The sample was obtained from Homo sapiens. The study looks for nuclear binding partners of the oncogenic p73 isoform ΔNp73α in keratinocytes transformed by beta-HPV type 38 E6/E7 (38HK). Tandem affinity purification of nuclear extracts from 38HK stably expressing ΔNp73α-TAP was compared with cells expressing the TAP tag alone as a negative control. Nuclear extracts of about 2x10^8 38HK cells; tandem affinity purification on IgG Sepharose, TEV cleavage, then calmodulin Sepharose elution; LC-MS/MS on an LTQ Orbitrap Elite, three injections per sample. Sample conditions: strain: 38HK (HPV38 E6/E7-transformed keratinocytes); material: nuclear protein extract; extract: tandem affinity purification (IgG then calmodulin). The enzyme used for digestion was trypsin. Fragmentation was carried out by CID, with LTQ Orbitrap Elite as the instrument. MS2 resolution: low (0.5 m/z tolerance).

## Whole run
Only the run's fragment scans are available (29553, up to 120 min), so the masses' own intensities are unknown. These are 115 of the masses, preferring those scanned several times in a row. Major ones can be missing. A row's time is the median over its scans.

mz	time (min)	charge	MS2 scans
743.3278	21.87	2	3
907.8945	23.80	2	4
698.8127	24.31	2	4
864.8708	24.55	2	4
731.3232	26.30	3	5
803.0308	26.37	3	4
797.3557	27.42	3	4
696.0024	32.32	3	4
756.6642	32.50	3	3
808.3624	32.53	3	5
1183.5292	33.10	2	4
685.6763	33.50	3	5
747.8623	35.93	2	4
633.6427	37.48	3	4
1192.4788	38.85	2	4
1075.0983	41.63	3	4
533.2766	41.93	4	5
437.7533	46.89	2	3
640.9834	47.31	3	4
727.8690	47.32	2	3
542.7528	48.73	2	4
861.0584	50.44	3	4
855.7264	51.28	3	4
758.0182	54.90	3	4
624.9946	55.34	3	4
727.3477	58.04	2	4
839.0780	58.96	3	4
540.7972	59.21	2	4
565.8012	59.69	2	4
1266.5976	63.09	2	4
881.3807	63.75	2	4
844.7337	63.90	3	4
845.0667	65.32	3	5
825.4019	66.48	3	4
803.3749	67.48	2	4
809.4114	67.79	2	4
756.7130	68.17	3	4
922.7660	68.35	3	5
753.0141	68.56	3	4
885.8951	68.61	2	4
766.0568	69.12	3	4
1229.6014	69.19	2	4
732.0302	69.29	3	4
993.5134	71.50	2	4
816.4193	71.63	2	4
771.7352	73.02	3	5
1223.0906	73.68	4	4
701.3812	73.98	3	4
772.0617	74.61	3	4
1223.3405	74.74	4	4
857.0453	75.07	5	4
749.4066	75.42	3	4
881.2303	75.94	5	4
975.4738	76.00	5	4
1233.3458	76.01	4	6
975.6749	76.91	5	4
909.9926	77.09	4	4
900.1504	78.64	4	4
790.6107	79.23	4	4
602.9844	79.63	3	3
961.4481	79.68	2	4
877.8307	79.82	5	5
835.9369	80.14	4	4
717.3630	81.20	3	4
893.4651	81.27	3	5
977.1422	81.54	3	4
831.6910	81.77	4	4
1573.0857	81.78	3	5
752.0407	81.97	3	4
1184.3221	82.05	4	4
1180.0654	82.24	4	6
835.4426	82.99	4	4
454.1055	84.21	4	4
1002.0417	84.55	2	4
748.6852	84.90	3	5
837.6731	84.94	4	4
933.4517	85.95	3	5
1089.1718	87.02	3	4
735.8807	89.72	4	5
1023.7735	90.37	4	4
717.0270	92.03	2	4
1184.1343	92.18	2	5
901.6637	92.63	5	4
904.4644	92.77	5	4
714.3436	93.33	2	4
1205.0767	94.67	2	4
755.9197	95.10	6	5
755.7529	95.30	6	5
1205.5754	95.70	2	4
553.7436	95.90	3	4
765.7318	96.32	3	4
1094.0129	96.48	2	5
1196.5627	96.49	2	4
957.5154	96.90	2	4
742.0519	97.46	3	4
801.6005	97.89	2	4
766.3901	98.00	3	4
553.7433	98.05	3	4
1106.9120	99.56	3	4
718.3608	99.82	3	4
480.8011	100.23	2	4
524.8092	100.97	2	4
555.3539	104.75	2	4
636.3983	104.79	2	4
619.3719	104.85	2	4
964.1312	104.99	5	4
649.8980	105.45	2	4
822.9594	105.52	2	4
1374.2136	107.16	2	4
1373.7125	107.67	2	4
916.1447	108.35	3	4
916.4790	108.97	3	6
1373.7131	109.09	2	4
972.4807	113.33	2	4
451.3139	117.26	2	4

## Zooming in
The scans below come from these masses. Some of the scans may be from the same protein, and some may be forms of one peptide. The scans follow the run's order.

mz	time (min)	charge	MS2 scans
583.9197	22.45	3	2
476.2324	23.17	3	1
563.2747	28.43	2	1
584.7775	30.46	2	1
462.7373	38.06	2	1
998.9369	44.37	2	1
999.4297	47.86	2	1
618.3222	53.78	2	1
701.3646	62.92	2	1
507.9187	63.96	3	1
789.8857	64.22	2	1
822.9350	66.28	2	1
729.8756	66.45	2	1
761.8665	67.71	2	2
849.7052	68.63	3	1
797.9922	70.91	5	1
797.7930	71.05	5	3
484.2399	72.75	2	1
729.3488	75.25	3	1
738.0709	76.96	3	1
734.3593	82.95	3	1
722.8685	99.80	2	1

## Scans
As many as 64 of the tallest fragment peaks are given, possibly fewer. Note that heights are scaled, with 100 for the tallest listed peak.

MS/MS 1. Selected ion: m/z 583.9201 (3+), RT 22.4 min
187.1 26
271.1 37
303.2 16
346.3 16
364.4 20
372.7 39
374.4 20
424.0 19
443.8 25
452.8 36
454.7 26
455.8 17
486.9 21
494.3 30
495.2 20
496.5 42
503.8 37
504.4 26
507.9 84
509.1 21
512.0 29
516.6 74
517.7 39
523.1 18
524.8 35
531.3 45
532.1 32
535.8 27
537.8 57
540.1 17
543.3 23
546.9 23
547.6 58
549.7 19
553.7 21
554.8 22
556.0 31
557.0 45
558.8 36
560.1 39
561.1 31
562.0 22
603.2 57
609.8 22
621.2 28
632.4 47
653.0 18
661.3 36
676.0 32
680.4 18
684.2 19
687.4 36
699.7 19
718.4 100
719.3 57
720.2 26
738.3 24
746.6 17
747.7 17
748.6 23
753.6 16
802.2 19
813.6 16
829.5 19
Top hit: SRGEEQGC(cam)QGDGDAGVK 99%
Protein: Ras and Rab interactor 1 (RIN1, Q13671)
Annotation: y8 = 718.4, b9²⁺ = 516.6, b11²⁺ = 603.2, y8+i = 719.3, b7²⁺ = 372.7, y10²⁺ = 503.8, b8²⁺ = 452.8, y7 = 661.3, b6 = 687.4, y11²⁺ = 532.1, y4 = 374.4, b16²⁺ = 802.2, y9²⁺ = 424.0, y3 = 303.2

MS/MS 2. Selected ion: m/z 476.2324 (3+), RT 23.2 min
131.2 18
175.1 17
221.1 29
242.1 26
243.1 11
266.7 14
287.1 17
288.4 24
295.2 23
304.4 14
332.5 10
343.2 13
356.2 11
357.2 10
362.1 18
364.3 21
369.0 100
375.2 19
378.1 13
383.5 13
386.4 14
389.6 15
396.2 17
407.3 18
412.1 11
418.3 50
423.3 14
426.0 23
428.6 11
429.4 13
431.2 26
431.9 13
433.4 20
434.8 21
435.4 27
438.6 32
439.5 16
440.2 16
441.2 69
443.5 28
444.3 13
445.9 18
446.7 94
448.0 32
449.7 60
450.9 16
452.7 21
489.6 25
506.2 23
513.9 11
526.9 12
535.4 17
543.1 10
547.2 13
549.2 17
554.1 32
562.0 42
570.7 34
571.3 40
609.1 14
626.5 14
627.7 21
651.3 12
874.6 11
Top hit: (cam)-TQEHFTHNTVR 55%
Protein: Protein phosphatase 3 catalytic subunit alpha (PPP3CA, Q08209), if the peptide is right
Annotation: b10³⁺ = 418.3, y9²⁺ = 570.7, y8²⁺ = 506.2, y6²⁺ = 364.3, y3 = 375.2, a1 = 131.2, b2 = 287.1, y1 = 175.1, b8²⁺ = 526.9, y7 = 874.6

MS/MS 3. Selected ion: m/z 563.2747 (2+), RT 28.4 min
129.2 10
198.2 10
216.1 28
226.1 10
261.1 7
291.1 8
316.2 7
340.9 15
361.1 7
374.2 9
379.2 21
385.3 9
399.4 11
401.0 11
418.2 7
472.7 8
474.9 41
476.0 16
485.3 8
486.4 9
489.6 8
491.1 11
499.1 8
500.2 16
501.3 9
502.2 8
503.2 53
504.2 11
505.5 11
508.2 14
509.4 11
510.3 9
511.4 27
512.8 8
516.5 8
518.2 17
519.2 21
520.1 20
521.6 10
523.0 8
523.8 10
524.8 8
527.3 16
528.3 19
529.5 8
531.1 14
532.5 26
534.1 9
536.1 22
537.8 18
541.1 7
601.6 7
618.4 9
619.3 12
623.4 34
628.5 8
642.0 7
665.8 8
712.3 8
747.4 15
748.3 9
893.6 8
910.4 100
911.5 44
Top hit: SKYEDEINK 99%
Protein: Keratin, type II cytoskeletal 1b (KRT77, Q7Z794) (or a close relative)
Annotation: y7 = 910.4, y4 = 503.2, y7+i = 911.5, b5 = 623.4, b2 = 216.1, b3 = 379.2, y6 = 747.4, b4 = 508.2, y4+i = 504.2, y1-H2O = 129.2, b2-H2O = 198.2, y5 = 618.4, y6+i = 748.3, y3 = 374.2, y4-H2O = 485.3, y7-NH3 = 893.6, b3-H2O = 361.1, y2 = 261.1

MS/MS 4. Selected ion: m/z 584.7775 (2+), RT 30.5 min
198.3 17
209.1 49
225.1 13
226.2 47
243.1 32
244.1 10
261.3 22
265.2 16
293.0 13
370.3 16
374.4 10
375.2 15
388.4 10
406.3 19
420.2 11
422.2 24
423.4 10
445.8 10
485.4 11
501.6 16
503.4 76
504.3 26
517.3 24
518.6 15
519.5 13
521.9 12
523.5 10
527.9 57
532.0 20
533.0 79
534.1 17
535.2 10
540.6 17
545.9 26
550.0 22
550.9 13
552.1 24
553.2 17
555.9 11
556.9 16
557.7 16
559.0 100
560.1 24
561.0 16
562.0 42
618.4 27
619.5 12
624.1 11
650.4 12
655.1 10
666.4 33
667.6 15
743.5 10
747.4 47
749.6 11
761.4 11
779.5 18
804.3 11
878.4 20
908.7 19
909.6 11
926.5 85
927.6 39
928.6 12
Against scan 3, the neutral mass is about 43.01 Da heavier. The peaks in common include that scan's y2, y4, y5 and y6. Moved by the same mass: that scan's b3 to 422.2, b5 to 666.4.
Top hit: (carb)-SKYEDEINK 90%
Protein: Keratin, type II cytoskeletal 1b (KRT77, Q7Z794) (or a close relative)
Annotation: y4 = 503.4, y6 = 747.4, b5 = 666.4, y5 = 618.4, y4+i = 504.3, b3 = 422.2, y2 = 261.3, y5+i = 619.5, y4-H2O = 485.4, y3 or y6²⁺ = 374.4

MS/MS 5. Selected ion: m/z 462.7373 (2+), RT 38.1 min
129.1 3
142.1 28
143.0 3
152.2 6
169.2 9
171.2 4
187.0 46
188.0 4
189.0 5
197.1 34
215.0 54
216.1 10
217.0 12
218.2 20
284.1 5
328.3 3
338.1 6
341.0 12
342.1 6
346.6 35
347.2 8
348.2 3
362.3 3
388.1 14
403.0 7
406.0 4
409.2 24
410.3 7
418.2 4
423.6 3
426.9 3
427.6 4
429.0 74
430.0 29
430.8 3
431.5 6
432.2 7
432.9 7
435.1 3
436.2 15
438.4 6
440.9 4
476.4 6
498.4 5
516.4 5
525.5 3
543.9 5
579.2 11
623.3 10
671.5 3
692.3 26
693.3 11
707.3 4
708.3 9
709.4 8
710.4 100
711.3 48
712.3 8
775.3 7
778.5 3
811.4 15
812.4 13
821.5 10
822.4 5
Top hit: ITSFEEAK 99%
Protein: Protein phosphatase 3 catalytic subunit alpha (PPP3CA, Q08209)
Annotation: y6 = 710.4, b2 = 215.0, y6+i = 711.3, a2 = 187.0, b2-H2O = 197.1, y6-H2O = 692.3, y2 = 218.2, y7 = 811.4, y5 = 623.3, y3 = 347.2, y4 = 476.4, b3-H2O = 284.1, b6 = 707.3, y1-H2O = 129.1, b7 = 778.5

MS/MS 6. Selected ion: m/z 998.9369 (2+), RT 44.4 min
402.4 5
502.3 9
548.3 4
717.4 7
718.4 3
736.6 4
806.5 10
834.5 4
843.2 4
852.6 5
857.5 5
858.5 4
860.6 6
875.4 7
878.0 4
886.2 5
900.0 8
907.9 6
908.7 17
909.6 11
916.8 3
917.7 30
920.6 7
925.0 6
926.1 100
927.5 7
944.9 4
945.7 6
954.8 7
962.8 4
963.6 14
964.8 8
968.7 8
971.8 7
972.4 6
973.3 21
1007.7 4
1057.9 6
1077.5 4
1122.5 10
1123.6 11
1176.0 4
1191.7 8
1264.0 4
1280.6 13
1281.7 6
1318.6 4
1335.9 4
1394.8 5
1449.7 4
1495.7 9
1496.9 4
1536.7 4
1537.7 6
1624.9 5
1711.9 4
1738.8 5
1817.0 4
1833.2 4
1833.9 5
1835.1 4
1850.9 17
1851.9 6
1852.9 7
Top hit: ALTSETNGTDSNGSNSSNIQ 99%
Protein: Protein phosphatase 3 catalytic subunit alpha (PPP3CA, Q08209)
Annotation: b19 = 1850.9, y13 = 1280.6, y8 = 806.5, y11 = 1122.5, b5 = 502.3, y15 = 1495.7, b12 = 1191.7, b9 = 875.4, b7 = 717.4, y9 = 920.6, b19+i = 1851.9, b10-H2O = 972.4, y13+i = 1281.7, b19-NH3 = 1833.9, b9-H2O = 857.5, y14 = 1394.8, b11 = 1077.5, y5 = 548.3, b16 = 1536.7, y10 = 1007.7, y17 = 1711.9, b15 = 1449.7, b14-NH3 = 1318.6, b7+i = 718.4

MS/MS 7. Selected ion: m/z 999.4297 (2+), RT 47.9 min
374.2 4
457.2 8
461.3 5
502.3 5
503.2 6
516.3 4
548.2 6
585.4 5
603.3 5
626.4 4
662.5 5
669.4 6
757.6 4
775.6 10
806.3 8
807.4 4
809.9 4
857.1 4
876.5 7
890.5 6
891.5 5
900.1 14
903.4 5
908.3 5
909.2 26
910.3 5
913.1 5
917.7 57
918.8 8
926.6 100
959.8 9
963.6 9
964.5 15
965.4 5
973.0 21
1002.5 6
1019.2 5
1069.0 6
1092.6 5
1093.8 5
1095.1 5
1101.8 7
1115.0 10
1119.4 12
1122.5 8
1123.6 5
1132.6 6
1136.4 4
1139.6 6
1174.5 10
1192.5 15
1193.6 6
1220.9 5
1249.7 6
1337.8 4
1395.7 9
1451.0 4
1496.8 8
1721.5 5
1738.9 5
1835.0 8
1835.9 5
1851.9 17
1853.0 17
Compared with scan 6, the neutral mass is about 0.99 Da heavier. Shared peaks include scan 6's b5, y5, y8 and y11.
Top hit: ALTSETN(deam)GTDSNGSNSSNIQ 95%
Protein: Protein phosphatase 3 catalytic subunit alpha (PPP3CA, Q08209)
Annotation: b19 = 1851.9, b19+i = 1853.0, b12 = 1192.5, b12-H2O = 1174.5, b8 = 775.6, y14 = 1395.7, a10 = 963.6, y11 = 1122.5, b19-NH3 = 1835.0, y8 = 806.3, y15 = 1496.8, b9 = 876.5, b13 = 1249.7, b12+i = 1193.6, y5 = 548.2, b19-NH3+i = 1835.9, y9-NH3 = 903.4, y11+i = 1123.6, y6 = 662.5, y4 = 461.3, b6-H2O = 585.4, b6 = 603.3, b18 = 1738.9, b5 = 502.3, y8+i = 807.4, y3 = 374.2, b8-H2O = 757.6

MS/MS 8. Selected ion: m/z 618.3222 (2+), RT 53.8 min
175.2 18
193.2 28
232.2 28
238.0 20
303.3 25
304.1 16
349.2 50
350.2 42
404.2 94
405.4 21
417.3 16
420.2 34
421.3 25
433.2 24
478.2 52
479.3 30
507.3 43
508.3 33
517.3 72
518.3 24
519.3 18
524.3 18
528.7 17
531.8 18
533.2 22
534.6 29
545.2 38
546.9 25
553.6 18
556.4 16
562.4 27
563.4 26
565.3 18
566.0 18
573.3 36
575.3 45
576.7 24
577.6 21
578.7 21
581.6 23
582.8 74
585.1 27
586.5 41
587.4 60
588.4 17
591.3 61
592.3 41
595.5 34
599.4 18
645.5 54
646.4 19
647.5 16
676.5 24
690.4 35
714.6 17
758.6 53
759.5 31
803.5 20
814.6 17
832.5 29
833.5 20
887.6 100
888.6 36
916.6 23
Top hit: (cam)-YQELQITAGR 90%
Protein: Keratin, type II cytoskeletal 1b (KRT77, Q7Z794) (or a close relative)
Annotation: y8 = 887.6, y4 = 404.2, y5 = 517.3, b4 = 591.3, y6 = 645.5, y7 = 758.6, b3 = 478.2, b2 = 349.2, y8+i = 888.6, b4-H2O = 573.3, y7+i = 759.5, b6 = 832.5, a1 = 193.2, y2 = 232.2, y3 = 303.3, y5+i = 518.3, b6+i = 833.5, y6+i = 646.4, y1 = 175.2, b6-H2O = 814.6

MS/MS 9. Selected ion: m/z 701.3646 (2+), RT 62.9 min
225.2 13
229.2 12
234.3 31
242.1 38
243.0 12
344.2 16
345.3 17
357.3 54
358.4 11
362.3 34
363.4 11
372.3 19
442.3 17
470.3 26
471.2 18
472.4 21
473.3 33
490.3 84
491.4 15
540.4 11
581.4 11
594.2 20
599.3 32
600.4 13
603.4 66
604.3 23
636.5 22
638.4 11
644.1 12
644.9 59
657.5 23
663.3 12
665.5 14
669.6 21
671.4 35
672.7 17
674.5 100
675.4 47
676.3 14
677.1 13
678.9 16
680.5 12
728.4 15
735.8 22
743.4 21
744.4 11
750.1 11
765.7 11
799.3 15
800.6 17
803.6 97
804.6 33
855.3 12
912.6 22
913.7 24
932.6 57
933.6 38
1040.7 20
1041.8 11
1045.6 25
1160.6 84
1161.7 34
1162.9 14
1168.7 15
Top hit: LQDLEEALQQSK 99%
Protein: Keratin, type II cytoskeletal 1b (KRT77, Q7Z794) (or a close relative)
Annotation: y6 = 674.5, y7 = 803.6, y4 = 490.3, y10 = 1160.6, y5 = 603.4, y11²⁺ = 644.9, y8 = 932.6, b3 = 357.3, y6+i = 675.4, y8+i = 933.6, b2 = 242.1, y3 = 362.3, y10+i = 1161.7, y4-NH3 = 473.3, y7+i = 804.6, b5 = 599.3, y2 = 234.3, b4 = 470.3, y9 = 1045.6, y5+i = 604.3, b8 = 912.6, y4-H2O = 472.4, b9 = 1040.7, a4 = 442.3, y3-NH3 = 345.3, y3-H2O = 344.2, y4+i = 491.4, b10 = 1168.7, b7 = 799.3, b6 = 728.4, b5+i = 600.4, b2-NH3 = 225.2, y3+i = 363.4, b5-H2O = 581.4, b9+i = 1041.8, b3+i = 358.4

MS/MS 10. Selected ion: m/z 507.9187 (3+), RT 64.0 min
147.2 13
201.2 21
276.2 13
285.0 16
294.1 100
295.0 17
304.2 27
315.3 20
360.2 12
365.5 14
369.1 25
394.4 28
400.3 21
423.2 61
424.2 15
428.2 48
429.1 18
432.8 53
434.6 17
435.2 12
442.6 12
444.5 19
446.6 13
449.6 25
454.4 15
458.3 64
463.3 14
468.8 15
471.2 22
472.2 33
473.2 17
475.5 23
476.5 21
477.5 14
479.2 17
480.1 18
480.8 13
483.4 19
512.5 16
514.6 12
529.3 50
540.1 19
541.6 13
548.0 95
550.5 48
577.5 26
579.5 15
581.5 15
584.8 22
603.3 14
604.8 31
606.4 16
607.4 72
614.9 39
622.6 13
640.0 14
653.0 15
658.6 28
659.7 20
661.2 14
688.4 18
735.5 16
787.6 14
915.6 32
Top hit: ADQLTEEQIAEFK 99%
Protein: Calmodulin-1 (CALM1, P0DP23)
Annotation: y2 = 294.1, y9²⁺ = 548.0, y5 = 607.4, b8²⁺ = 458.3, y3 = 423.2, y7²⁺ = 432.8, b5 = 529.3, b10²⁺ = 550.5, b4 = 428.2, b11²⁺ = 614.9, b8 = 915.6, y10²⁺ = 604.8, b7²⁺ = 394.4, b3 = 315.3, b12²⁺ = 688.4, b4+i = 429.1, y6 = 735.5, y3+i = 424.2, y2-H2O = 276.2, y1 = 147.2

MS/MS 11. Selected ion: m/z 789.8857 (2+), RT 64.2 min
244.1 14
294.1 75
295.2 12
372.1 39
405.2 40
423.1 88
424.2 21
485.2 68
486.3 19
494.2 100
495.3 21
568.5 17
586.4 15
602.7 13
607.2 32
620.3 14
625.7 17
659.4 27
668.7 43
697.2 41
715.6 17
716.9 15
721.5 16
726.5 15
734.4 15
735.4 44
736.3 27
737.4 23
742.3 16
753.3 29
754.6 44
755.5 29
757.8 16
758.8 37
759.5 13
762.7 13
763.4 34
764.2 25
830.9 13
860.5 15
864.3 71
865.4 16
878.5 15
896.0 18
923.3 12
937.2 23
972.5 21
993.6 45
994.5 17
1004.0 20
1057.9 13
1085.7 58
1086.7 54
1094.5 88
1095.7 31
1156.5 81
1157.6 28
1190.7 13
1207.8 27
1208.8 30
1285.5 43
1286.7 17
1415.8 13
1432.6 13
Against scan 10, this peptide measures about 57.02 Da heavier. Shared peaks include scan 10's y2, y3, y5 and y6. Shifted by that mass: that scan's b3 to 372.1, b4 to 485.2, b8 to 972.5.
Top hit: (cam)-ADQLTEEQIAEFK 70%
Protein: Calmodulin-1 (CALM1, P0DP23), if the peptide is right
Annotation: y4 = 494.2, y3 = 423.1, y9 = 1094.5, b10 = 1156.5, y2 = 294.1, y7 = 864.3, b4 = 485.2, y6 = 735.4, y11²⁺ = 668.7, b11 = 1285.5, b6-H2O = 697.2, b3 = 372.1, y5 = 607.2, y9+i = 1095.7, b10+i = 1157.6, y6+i = 736.3, y11-H2O²⁺ = 659.4, b8 = 972.5, y3+i = 424.2, y4+i = 495.3, b4+i = 486.3, b11+i = 1286.7, y7+i = 865.4, b2 = 244.1, b12 = 1432.6

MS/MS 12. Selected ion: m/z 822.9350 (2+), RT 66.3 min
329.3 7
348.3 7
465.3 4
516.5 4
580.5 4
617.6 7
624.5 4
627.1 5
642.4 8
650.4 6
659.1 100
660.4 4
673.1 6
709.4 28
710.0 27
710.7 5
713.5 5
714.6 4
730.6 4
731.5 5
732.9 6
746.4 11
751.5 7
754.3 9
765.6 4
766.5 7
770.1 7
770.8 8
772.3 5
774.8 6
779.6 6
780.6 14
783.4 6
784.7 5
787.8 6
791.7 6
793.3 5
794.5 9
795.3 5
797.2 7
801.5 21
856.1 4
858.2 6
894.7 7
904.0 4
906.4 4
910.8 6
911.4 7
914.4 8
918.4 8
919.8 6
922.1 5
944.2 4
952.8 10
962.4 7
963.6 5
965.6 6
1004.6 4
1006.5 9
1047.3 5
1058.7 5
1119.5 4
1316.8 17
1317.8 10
Top hit: (cam)-GLTPTGM(ox)LPSGVLSGGK 35%
Protein: Protein phosphatase 3 catalytic subunit alpha (PPP3CA, Q08209), if the peptide is right
Annotation: y14²⁺ = 659.1, y15²⁺ = 709.4, y9 = 801.5, y14 = 1316.8, y14+i = 1317.8, y7 = 617.6, y4 = 348.3, b3 = 329.3, b7-H2O = 713.5, b7 = 731.5

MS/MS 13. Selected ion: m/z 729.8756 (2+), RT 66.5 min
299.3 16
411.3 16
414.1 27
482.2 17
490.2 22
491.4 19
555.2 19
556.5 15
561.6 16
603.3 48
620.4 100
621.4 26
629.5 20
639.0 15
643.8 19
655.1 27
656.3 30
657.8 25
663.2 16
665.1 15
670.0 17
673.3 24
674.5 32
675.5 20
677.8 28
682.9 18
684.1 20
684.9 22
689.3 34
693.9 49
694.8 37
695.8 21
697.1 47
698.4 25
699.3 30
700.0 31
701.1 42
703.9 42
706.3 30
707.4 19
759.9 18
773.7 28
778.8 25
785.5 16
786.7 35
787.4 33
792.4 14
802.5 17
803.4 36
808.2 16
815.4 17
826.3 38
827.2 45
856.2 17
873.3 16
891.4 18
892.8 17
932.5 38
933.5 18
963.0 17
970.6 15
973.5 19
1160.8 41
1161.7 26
Top hit: (cam)-LQDLEEALQQSK 30%
Protein: Keratin, type II cytoskeletal 1b (KRT77, Q7Z794) (or a close relative), if the peptide is right
Annotation: y5 = 603.3, y8 = 932.5, y7 = 803.4, y6 = 674.5, b5 = 656.3, b3 = 414.1, y4 = 490.2, y8+i = 933.5, b2 = 299.3

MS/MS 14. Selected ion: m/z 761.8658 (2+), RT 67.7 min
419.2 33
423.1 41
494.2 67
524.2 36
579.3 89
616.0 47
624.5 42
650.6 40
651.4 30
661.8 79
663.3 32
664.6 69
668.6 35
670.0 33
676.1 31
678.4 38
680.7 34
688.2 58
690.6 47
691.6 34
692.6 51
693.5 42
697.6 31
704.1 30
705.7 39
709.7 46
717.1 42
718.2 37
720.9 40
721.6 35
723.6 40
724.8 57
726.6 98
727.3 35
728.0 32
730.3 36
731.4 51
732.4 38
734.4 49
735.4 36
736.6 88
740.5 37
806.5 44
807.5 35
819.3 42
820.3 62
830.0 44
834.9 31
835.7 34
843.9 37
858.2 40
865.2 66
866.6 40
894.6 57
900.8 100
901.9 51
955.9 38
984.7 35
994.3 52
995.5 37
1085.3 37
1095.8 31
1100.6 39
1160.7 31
Top hit: ADQLTEEQ(deam)IAEFK 90%
Protein: Calmodulin-1 (CALM1, P0DP23)
Annotation: y4 = 494.2, y7 = 865.2, y8 = 994.3, y3 = 423.1

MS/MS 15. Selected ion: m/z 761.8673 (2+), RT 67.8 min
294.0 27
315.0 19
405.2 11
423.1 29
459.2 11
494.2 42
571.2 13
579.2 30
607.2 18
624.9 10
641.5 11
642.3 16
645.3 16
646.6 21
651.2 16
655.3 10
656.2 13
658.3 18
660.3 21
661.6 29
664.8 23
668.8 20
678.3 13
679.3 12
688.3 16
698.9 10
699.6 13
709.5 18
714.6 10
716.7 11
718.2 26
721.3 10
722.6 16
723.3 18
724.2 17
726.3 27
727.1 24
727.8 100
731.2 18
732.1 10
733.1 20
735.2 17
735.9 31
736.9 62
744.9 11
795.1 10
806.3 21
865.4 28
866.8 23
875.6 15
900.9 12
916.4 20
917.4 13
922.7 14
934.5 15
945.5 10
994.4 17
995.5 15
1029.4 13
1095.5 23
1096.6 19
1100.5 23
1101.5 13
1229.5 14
Same precursor as scan 14 and at about the same time. Shared peaks include scan 14's y3, y4, y7 and y8.
Top hit: ADQLTEEQ(deam)IAEFK 85%
Protein: Calmodulin-1 (CALM1, P0DP23)
Annotation: y4 = 494.2, y3 = 423.1, y7 = 865.4, y2 = 294.0, y12²⁺ = 726.3, b10 = 1100.5, y9 = 1095.5, y11²⁺ = 668.8, b8 = 916.4, y9+i = 1096.6, b3 = 315.0, b6 = 658.3, y5 = 607.2, y8 = 994.4, b11 = 1229.5, b8+i = 917.4, b10+i = 1101.5, b9 = 1029.4

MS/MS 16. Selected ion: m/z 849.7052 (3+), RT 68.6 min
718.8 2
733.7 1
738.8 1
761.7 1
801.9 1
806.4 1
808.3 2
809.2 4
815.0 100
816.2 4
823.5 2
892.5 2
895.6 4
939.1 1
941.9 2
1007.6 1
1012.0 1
Top hit: not identified

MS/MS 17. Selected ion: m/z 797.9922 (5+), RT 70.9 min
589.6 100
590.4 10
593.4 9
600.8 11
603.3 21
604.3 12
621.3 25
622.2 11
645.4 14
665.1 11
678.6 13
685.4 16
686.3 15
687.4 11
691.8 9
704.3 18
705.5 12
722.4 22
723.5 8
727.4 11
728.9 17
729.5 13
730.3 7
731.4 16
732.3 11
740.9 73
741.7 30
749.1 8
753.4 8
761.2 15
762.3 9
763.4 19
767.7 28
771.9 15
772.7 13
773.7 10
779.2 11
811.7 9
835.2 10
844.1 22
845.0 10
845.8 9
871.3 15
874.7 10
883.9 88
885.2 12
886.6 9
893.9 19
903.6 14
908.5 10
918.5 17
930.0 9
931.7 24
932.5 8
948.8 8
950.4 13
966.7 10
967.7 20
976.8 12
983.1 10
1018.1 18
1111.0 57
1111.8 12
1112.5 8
Top hit: unidentified

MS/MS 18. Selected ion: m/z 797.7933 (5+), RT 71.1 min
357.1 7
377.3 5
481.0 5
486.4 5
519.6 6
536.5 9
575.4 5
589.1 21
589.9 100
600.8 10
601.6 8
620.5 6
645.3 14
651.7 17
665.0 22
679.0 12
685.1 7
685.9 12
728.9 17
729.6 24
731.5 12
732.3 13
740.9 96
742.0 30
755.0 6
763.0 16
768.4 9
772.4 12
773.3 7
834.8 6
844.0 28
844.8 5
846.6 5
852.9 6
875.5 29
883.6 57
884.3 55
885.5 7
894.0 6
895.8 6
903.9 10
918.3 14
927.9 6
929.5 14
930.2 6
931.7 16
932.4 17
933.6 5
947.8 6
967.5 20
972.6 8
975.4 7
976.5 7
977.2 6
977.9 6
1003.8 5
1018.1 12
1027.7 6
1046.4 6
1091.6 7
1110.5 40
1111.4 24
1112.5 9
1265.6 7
Top hit: VYNLDFNPPHVHGIDDVTGEPLVQQEDDKPEAVAAR 90%
Protein: Adenylate kinase 4, mitochondrial (AK4, P27144)
Annotation: b20³⁺ = 740.9, y16²⁺ = 883.6, b20²⁺ = 1110.5, b23³⁺ = 844.0, y12²⁺ = 665.0, y18-H2O²⁺ or b17²⁺ = 967.5, y18³⁺ = 651.7, y13²⁺ = 728.9, b25³⁺ = 929.5, y11²⁺ = 600.8, y10²⁺ = 536.5, y18²⁺ = 976.5, b3 = 377.3

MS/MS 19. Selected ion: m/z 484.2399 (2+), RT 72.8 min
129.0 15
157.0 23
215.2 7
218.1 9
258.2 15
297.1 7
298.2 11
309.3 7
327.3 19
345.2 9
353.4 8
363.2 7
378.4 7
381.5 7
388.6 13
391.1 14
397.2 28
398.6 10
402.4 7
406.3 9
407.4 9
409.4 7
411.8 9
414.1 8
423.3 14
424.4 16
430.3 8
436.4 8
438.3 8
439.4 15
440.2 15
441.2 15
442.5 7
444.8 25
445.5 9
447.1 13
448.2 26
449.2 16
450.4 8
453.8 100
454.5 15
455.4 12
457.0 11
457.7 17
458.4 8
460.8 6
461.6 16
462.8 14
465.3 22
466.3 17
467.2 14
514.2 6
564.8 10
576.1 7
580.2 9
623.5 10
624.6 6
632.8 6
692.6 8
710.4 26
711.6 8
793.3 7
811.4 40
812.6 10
Compared with scan 5, the neutral mass is about 43.01 Da heavier. Shared peaks include scan 5's y2, y5, y6 and y7. Moved by the same mass: scan 5's b2 to 258.2.
Top hit: (carb)-ITSFEEAK 85%
Protein: Protein phosphatase 3 catalytic subunit alpha (PPP3CA, Q08209)
Annotation: y7 = 811.4, y6 = 710.4, b1 = 157.0, b3-H2O = 327.3, b2 = 258.2, y7+i = 812.6, y5 = 623.5, y2 = 218.1, y7²⁺ = 406.3, b3 = 345.2, y6+i = 711.6

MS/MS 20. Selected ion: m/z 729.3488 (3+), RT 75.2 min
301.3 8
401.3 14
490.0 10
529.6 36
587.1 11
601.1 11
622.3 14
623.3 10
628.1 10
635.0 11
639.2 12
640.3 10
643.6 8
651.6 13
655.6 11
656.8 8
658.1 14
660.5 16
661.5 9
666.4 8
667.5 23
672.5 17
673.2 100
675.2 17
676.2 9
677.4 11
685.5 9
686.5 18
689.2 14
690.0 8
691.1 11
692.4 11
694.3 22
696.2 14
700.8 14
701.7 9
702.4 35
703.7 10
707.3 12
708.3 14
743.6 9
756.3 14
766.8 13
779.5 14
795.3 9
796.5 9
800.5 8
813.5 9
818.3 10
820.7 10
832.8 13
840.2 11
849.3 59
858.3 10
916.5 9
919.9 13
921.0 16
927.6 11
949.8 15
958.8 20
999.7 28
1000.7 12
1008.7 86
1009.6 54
Top hit: no peptide assigned

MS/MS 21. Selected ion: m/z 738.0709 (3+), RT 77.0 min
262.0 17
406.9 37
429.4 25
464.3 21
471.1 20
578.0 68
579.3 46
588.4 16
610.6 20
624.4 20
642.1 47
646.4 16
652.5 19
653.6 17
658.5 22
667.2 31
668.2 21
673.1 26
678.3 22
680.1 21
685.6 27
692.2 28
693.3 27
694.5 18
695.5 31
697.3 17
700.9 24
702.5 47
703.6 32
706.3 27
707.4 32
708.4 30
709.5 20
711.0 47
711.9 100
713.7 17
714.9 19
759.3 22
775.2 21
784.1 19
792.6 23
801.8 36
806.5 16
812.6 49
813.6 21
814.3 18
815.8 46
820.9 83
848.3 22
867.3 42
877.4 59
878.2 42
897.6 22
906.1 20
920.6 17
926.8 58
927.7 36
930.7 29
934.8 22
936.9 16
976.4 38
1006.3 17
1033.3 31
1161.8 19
Top hit: (cam)-FGVVLDEIKPSSAPELQAVR 25%
Protein: Coatomer subunit epsilon (COPE, O14579), if the peptide is right
Annotation: y15²⁺ = 820.9, y11²⁺ = 578.0, y16²⁺ = 877.4, y17²⁺ = 926.8, y7 = 812.6, y12²⁺ = 642.1, y18²⁺ = 976.4, y7²⁺ = 406.9, b13²⁺ = 700.9, b17²⁺ = 934.8, y7+i = 813.6, b2 = 262.0, y6-H2O = 697.3

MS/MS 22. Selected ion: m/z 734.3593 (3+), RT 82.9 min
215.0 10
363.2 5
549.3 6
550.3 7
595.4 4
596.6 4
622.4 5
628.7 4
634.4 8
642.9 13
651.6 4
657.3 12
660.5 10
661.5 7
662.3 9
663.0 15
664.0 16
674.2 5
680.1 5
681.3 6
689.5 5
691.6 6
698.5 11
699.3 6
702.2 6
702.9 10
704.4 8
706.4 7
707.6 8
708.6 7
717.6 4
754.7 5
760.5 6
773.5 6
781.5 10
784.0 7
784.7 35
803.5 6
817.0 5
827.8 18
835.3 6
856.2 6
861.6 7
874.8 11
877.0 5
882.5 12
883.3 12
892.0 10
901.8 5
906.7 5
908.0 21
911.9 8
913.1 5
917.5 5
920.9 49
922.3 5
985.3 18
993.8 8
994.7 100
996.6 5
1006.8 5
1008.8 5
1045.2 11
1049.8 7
Top hit: LTFGESLMTHAMTFTAVSEK 99%
Protein: Bleomycin hydrolase (BLMH, Q13867)
Annotation: y17²⁺ = 920.9, b14²⁺ = 784.7, y15²⁺ = 827.8, y18³⁺ = 663.0, y8 = 882.5, b12²⁺ = 660.5, y7 = 781.5, b2 = 215.0, y16²⁺ = 892.0, y12²⁺ = 662.3, y6 = 634.4, y18²⁺ = 993.8, y14²⁺ = 784.0, y3 = 363.2

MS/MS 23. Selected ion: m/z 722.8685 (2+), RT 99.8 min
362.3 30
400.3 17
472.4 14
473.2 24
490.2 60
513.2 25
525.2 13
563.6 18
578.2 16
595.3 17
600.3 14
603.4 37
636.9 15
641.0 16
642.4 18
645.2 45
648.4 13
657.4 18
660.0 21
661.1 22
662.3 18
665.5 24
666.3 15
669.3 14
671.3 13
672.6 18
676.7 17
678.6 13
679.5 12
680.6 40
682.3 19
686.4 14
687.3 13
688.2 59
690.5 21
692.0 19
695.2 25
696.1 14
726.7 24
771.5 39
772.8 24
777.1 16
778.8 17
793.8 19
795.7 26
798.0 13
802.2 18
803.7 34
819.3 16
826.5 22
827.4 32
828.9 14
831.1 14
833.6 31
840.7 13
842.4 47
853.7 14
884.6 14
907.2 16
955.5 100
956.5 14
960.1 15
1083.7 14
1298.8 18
Compared with scan 9, the neutral mass is about 43.01 Da heavier. Recurring here: scan 9's y3, y4, y5, y7 and y11²⁺. Shifted by that mass: that scan's b3 to 400.3, b4 to 513.2, b5 to 642.4, b6 to 771.5, b7 to 842.4.
Top hit: (carb)-LQDLEEALQQSK 90%
Protein: Keratin, type II cytoskeletal 1b (KRT77, Q7Z794) (or a close relative)
Annotation: b8 = 955.5, y4 = 490.2, b7 = 842.4, y11²⁺ = 645.2, b6 = 771.5, y5 = 603.4, y7 = 803.7, y3 = 362.3, b4 = 513.2, y4-NH3 = 473.2, b5 = 642.4, b11 = 1298.8, y6-NH3 = 657.4, b3 = 400.3, b8+i = 956.5, b9 = 1083.7

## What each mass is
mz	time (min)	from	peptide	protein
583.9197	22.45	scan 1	SRGEEQGC(cam)QGDGDAGVK	RIN1
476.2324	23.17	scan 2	(cam)-TQEHFTHNTVR (uncertain)	PPP3CA, if the peptide is right
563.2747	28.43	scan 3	SKYEDEINK	KRT77 (or a close relative)
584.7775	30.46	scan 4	(carb)-SKYEDEINK	KRT77 (or a close relative)
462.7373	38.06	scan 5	ITSFEEAK	PPP3CA
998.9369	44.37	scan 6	ALTSETNGTDSNGSNSSNIQ	PPP3CA
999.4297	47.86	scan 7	ALTSETN(deam)GTDSNGSNSSNIQ	PPP3CA
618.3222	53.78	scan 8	(cam)-YQELQITAGR	KRT77 (or a close relative)
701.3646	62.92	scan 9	LQDLEEALQQSK	KRT77 (or a close relative)
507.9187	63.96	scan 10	ADQLTEEQIAEFK	CALM1
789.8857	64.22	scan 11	(cam)-ADQLTEEQIAEFK (uncertain)	CALM1, if the peptide is right
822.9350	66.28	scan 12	(cam)-GLTPTGM(ox)LPSGVLSGGK (only a guess)	PPP3CA, if the peptide is right
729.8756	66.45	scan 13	(cam)-LQDLEEALQQSK (only a guess)	KRT77 (or a close relative), if the peptide is right
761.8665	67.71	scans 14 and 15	ADQLTEEQ(deam)IAEFK	CALM1
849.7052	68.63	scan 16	unknown	-
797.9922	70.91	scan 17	unknown	-
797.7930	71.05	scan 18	VYNLDFNPPHVHGIDDVTGEPLVQQEDDKPEAVAAR	AK4
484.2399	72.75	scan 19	(carb)-ITSFEEAK	PPP3CA
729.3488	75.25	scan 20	unknown	-
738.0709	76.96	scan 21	(cam)-FGVVLDEIKPSSAPELQAVR (only a guess)	COPE, if the peptide is right
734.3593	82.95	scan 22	LTFGESLMTHAMTFTAVSEK	BLMH
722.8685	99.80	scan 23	(carb)-LQDLEEALQQSK	KRT77 (or a close relative)

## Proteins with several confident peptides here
- Scans 3, 4, 8, 9 and 23: 3 peptides of Keratin, type II cytoskeletal 1b (KRT77, Q7Z794). These scans cover residues 252-260, 361-370 and 428-439 of its 578 residues. Scan 13 may belong here too.
- Scans 5, 6, 7 and 19: 2 peptides of Protein phosphatase 3 catalytic subunit alpha (PPP3CA, Q08209). These scans cover residues 467-474 and 502-521 of its 521 residues. Scans 2 and 12 may belong here too.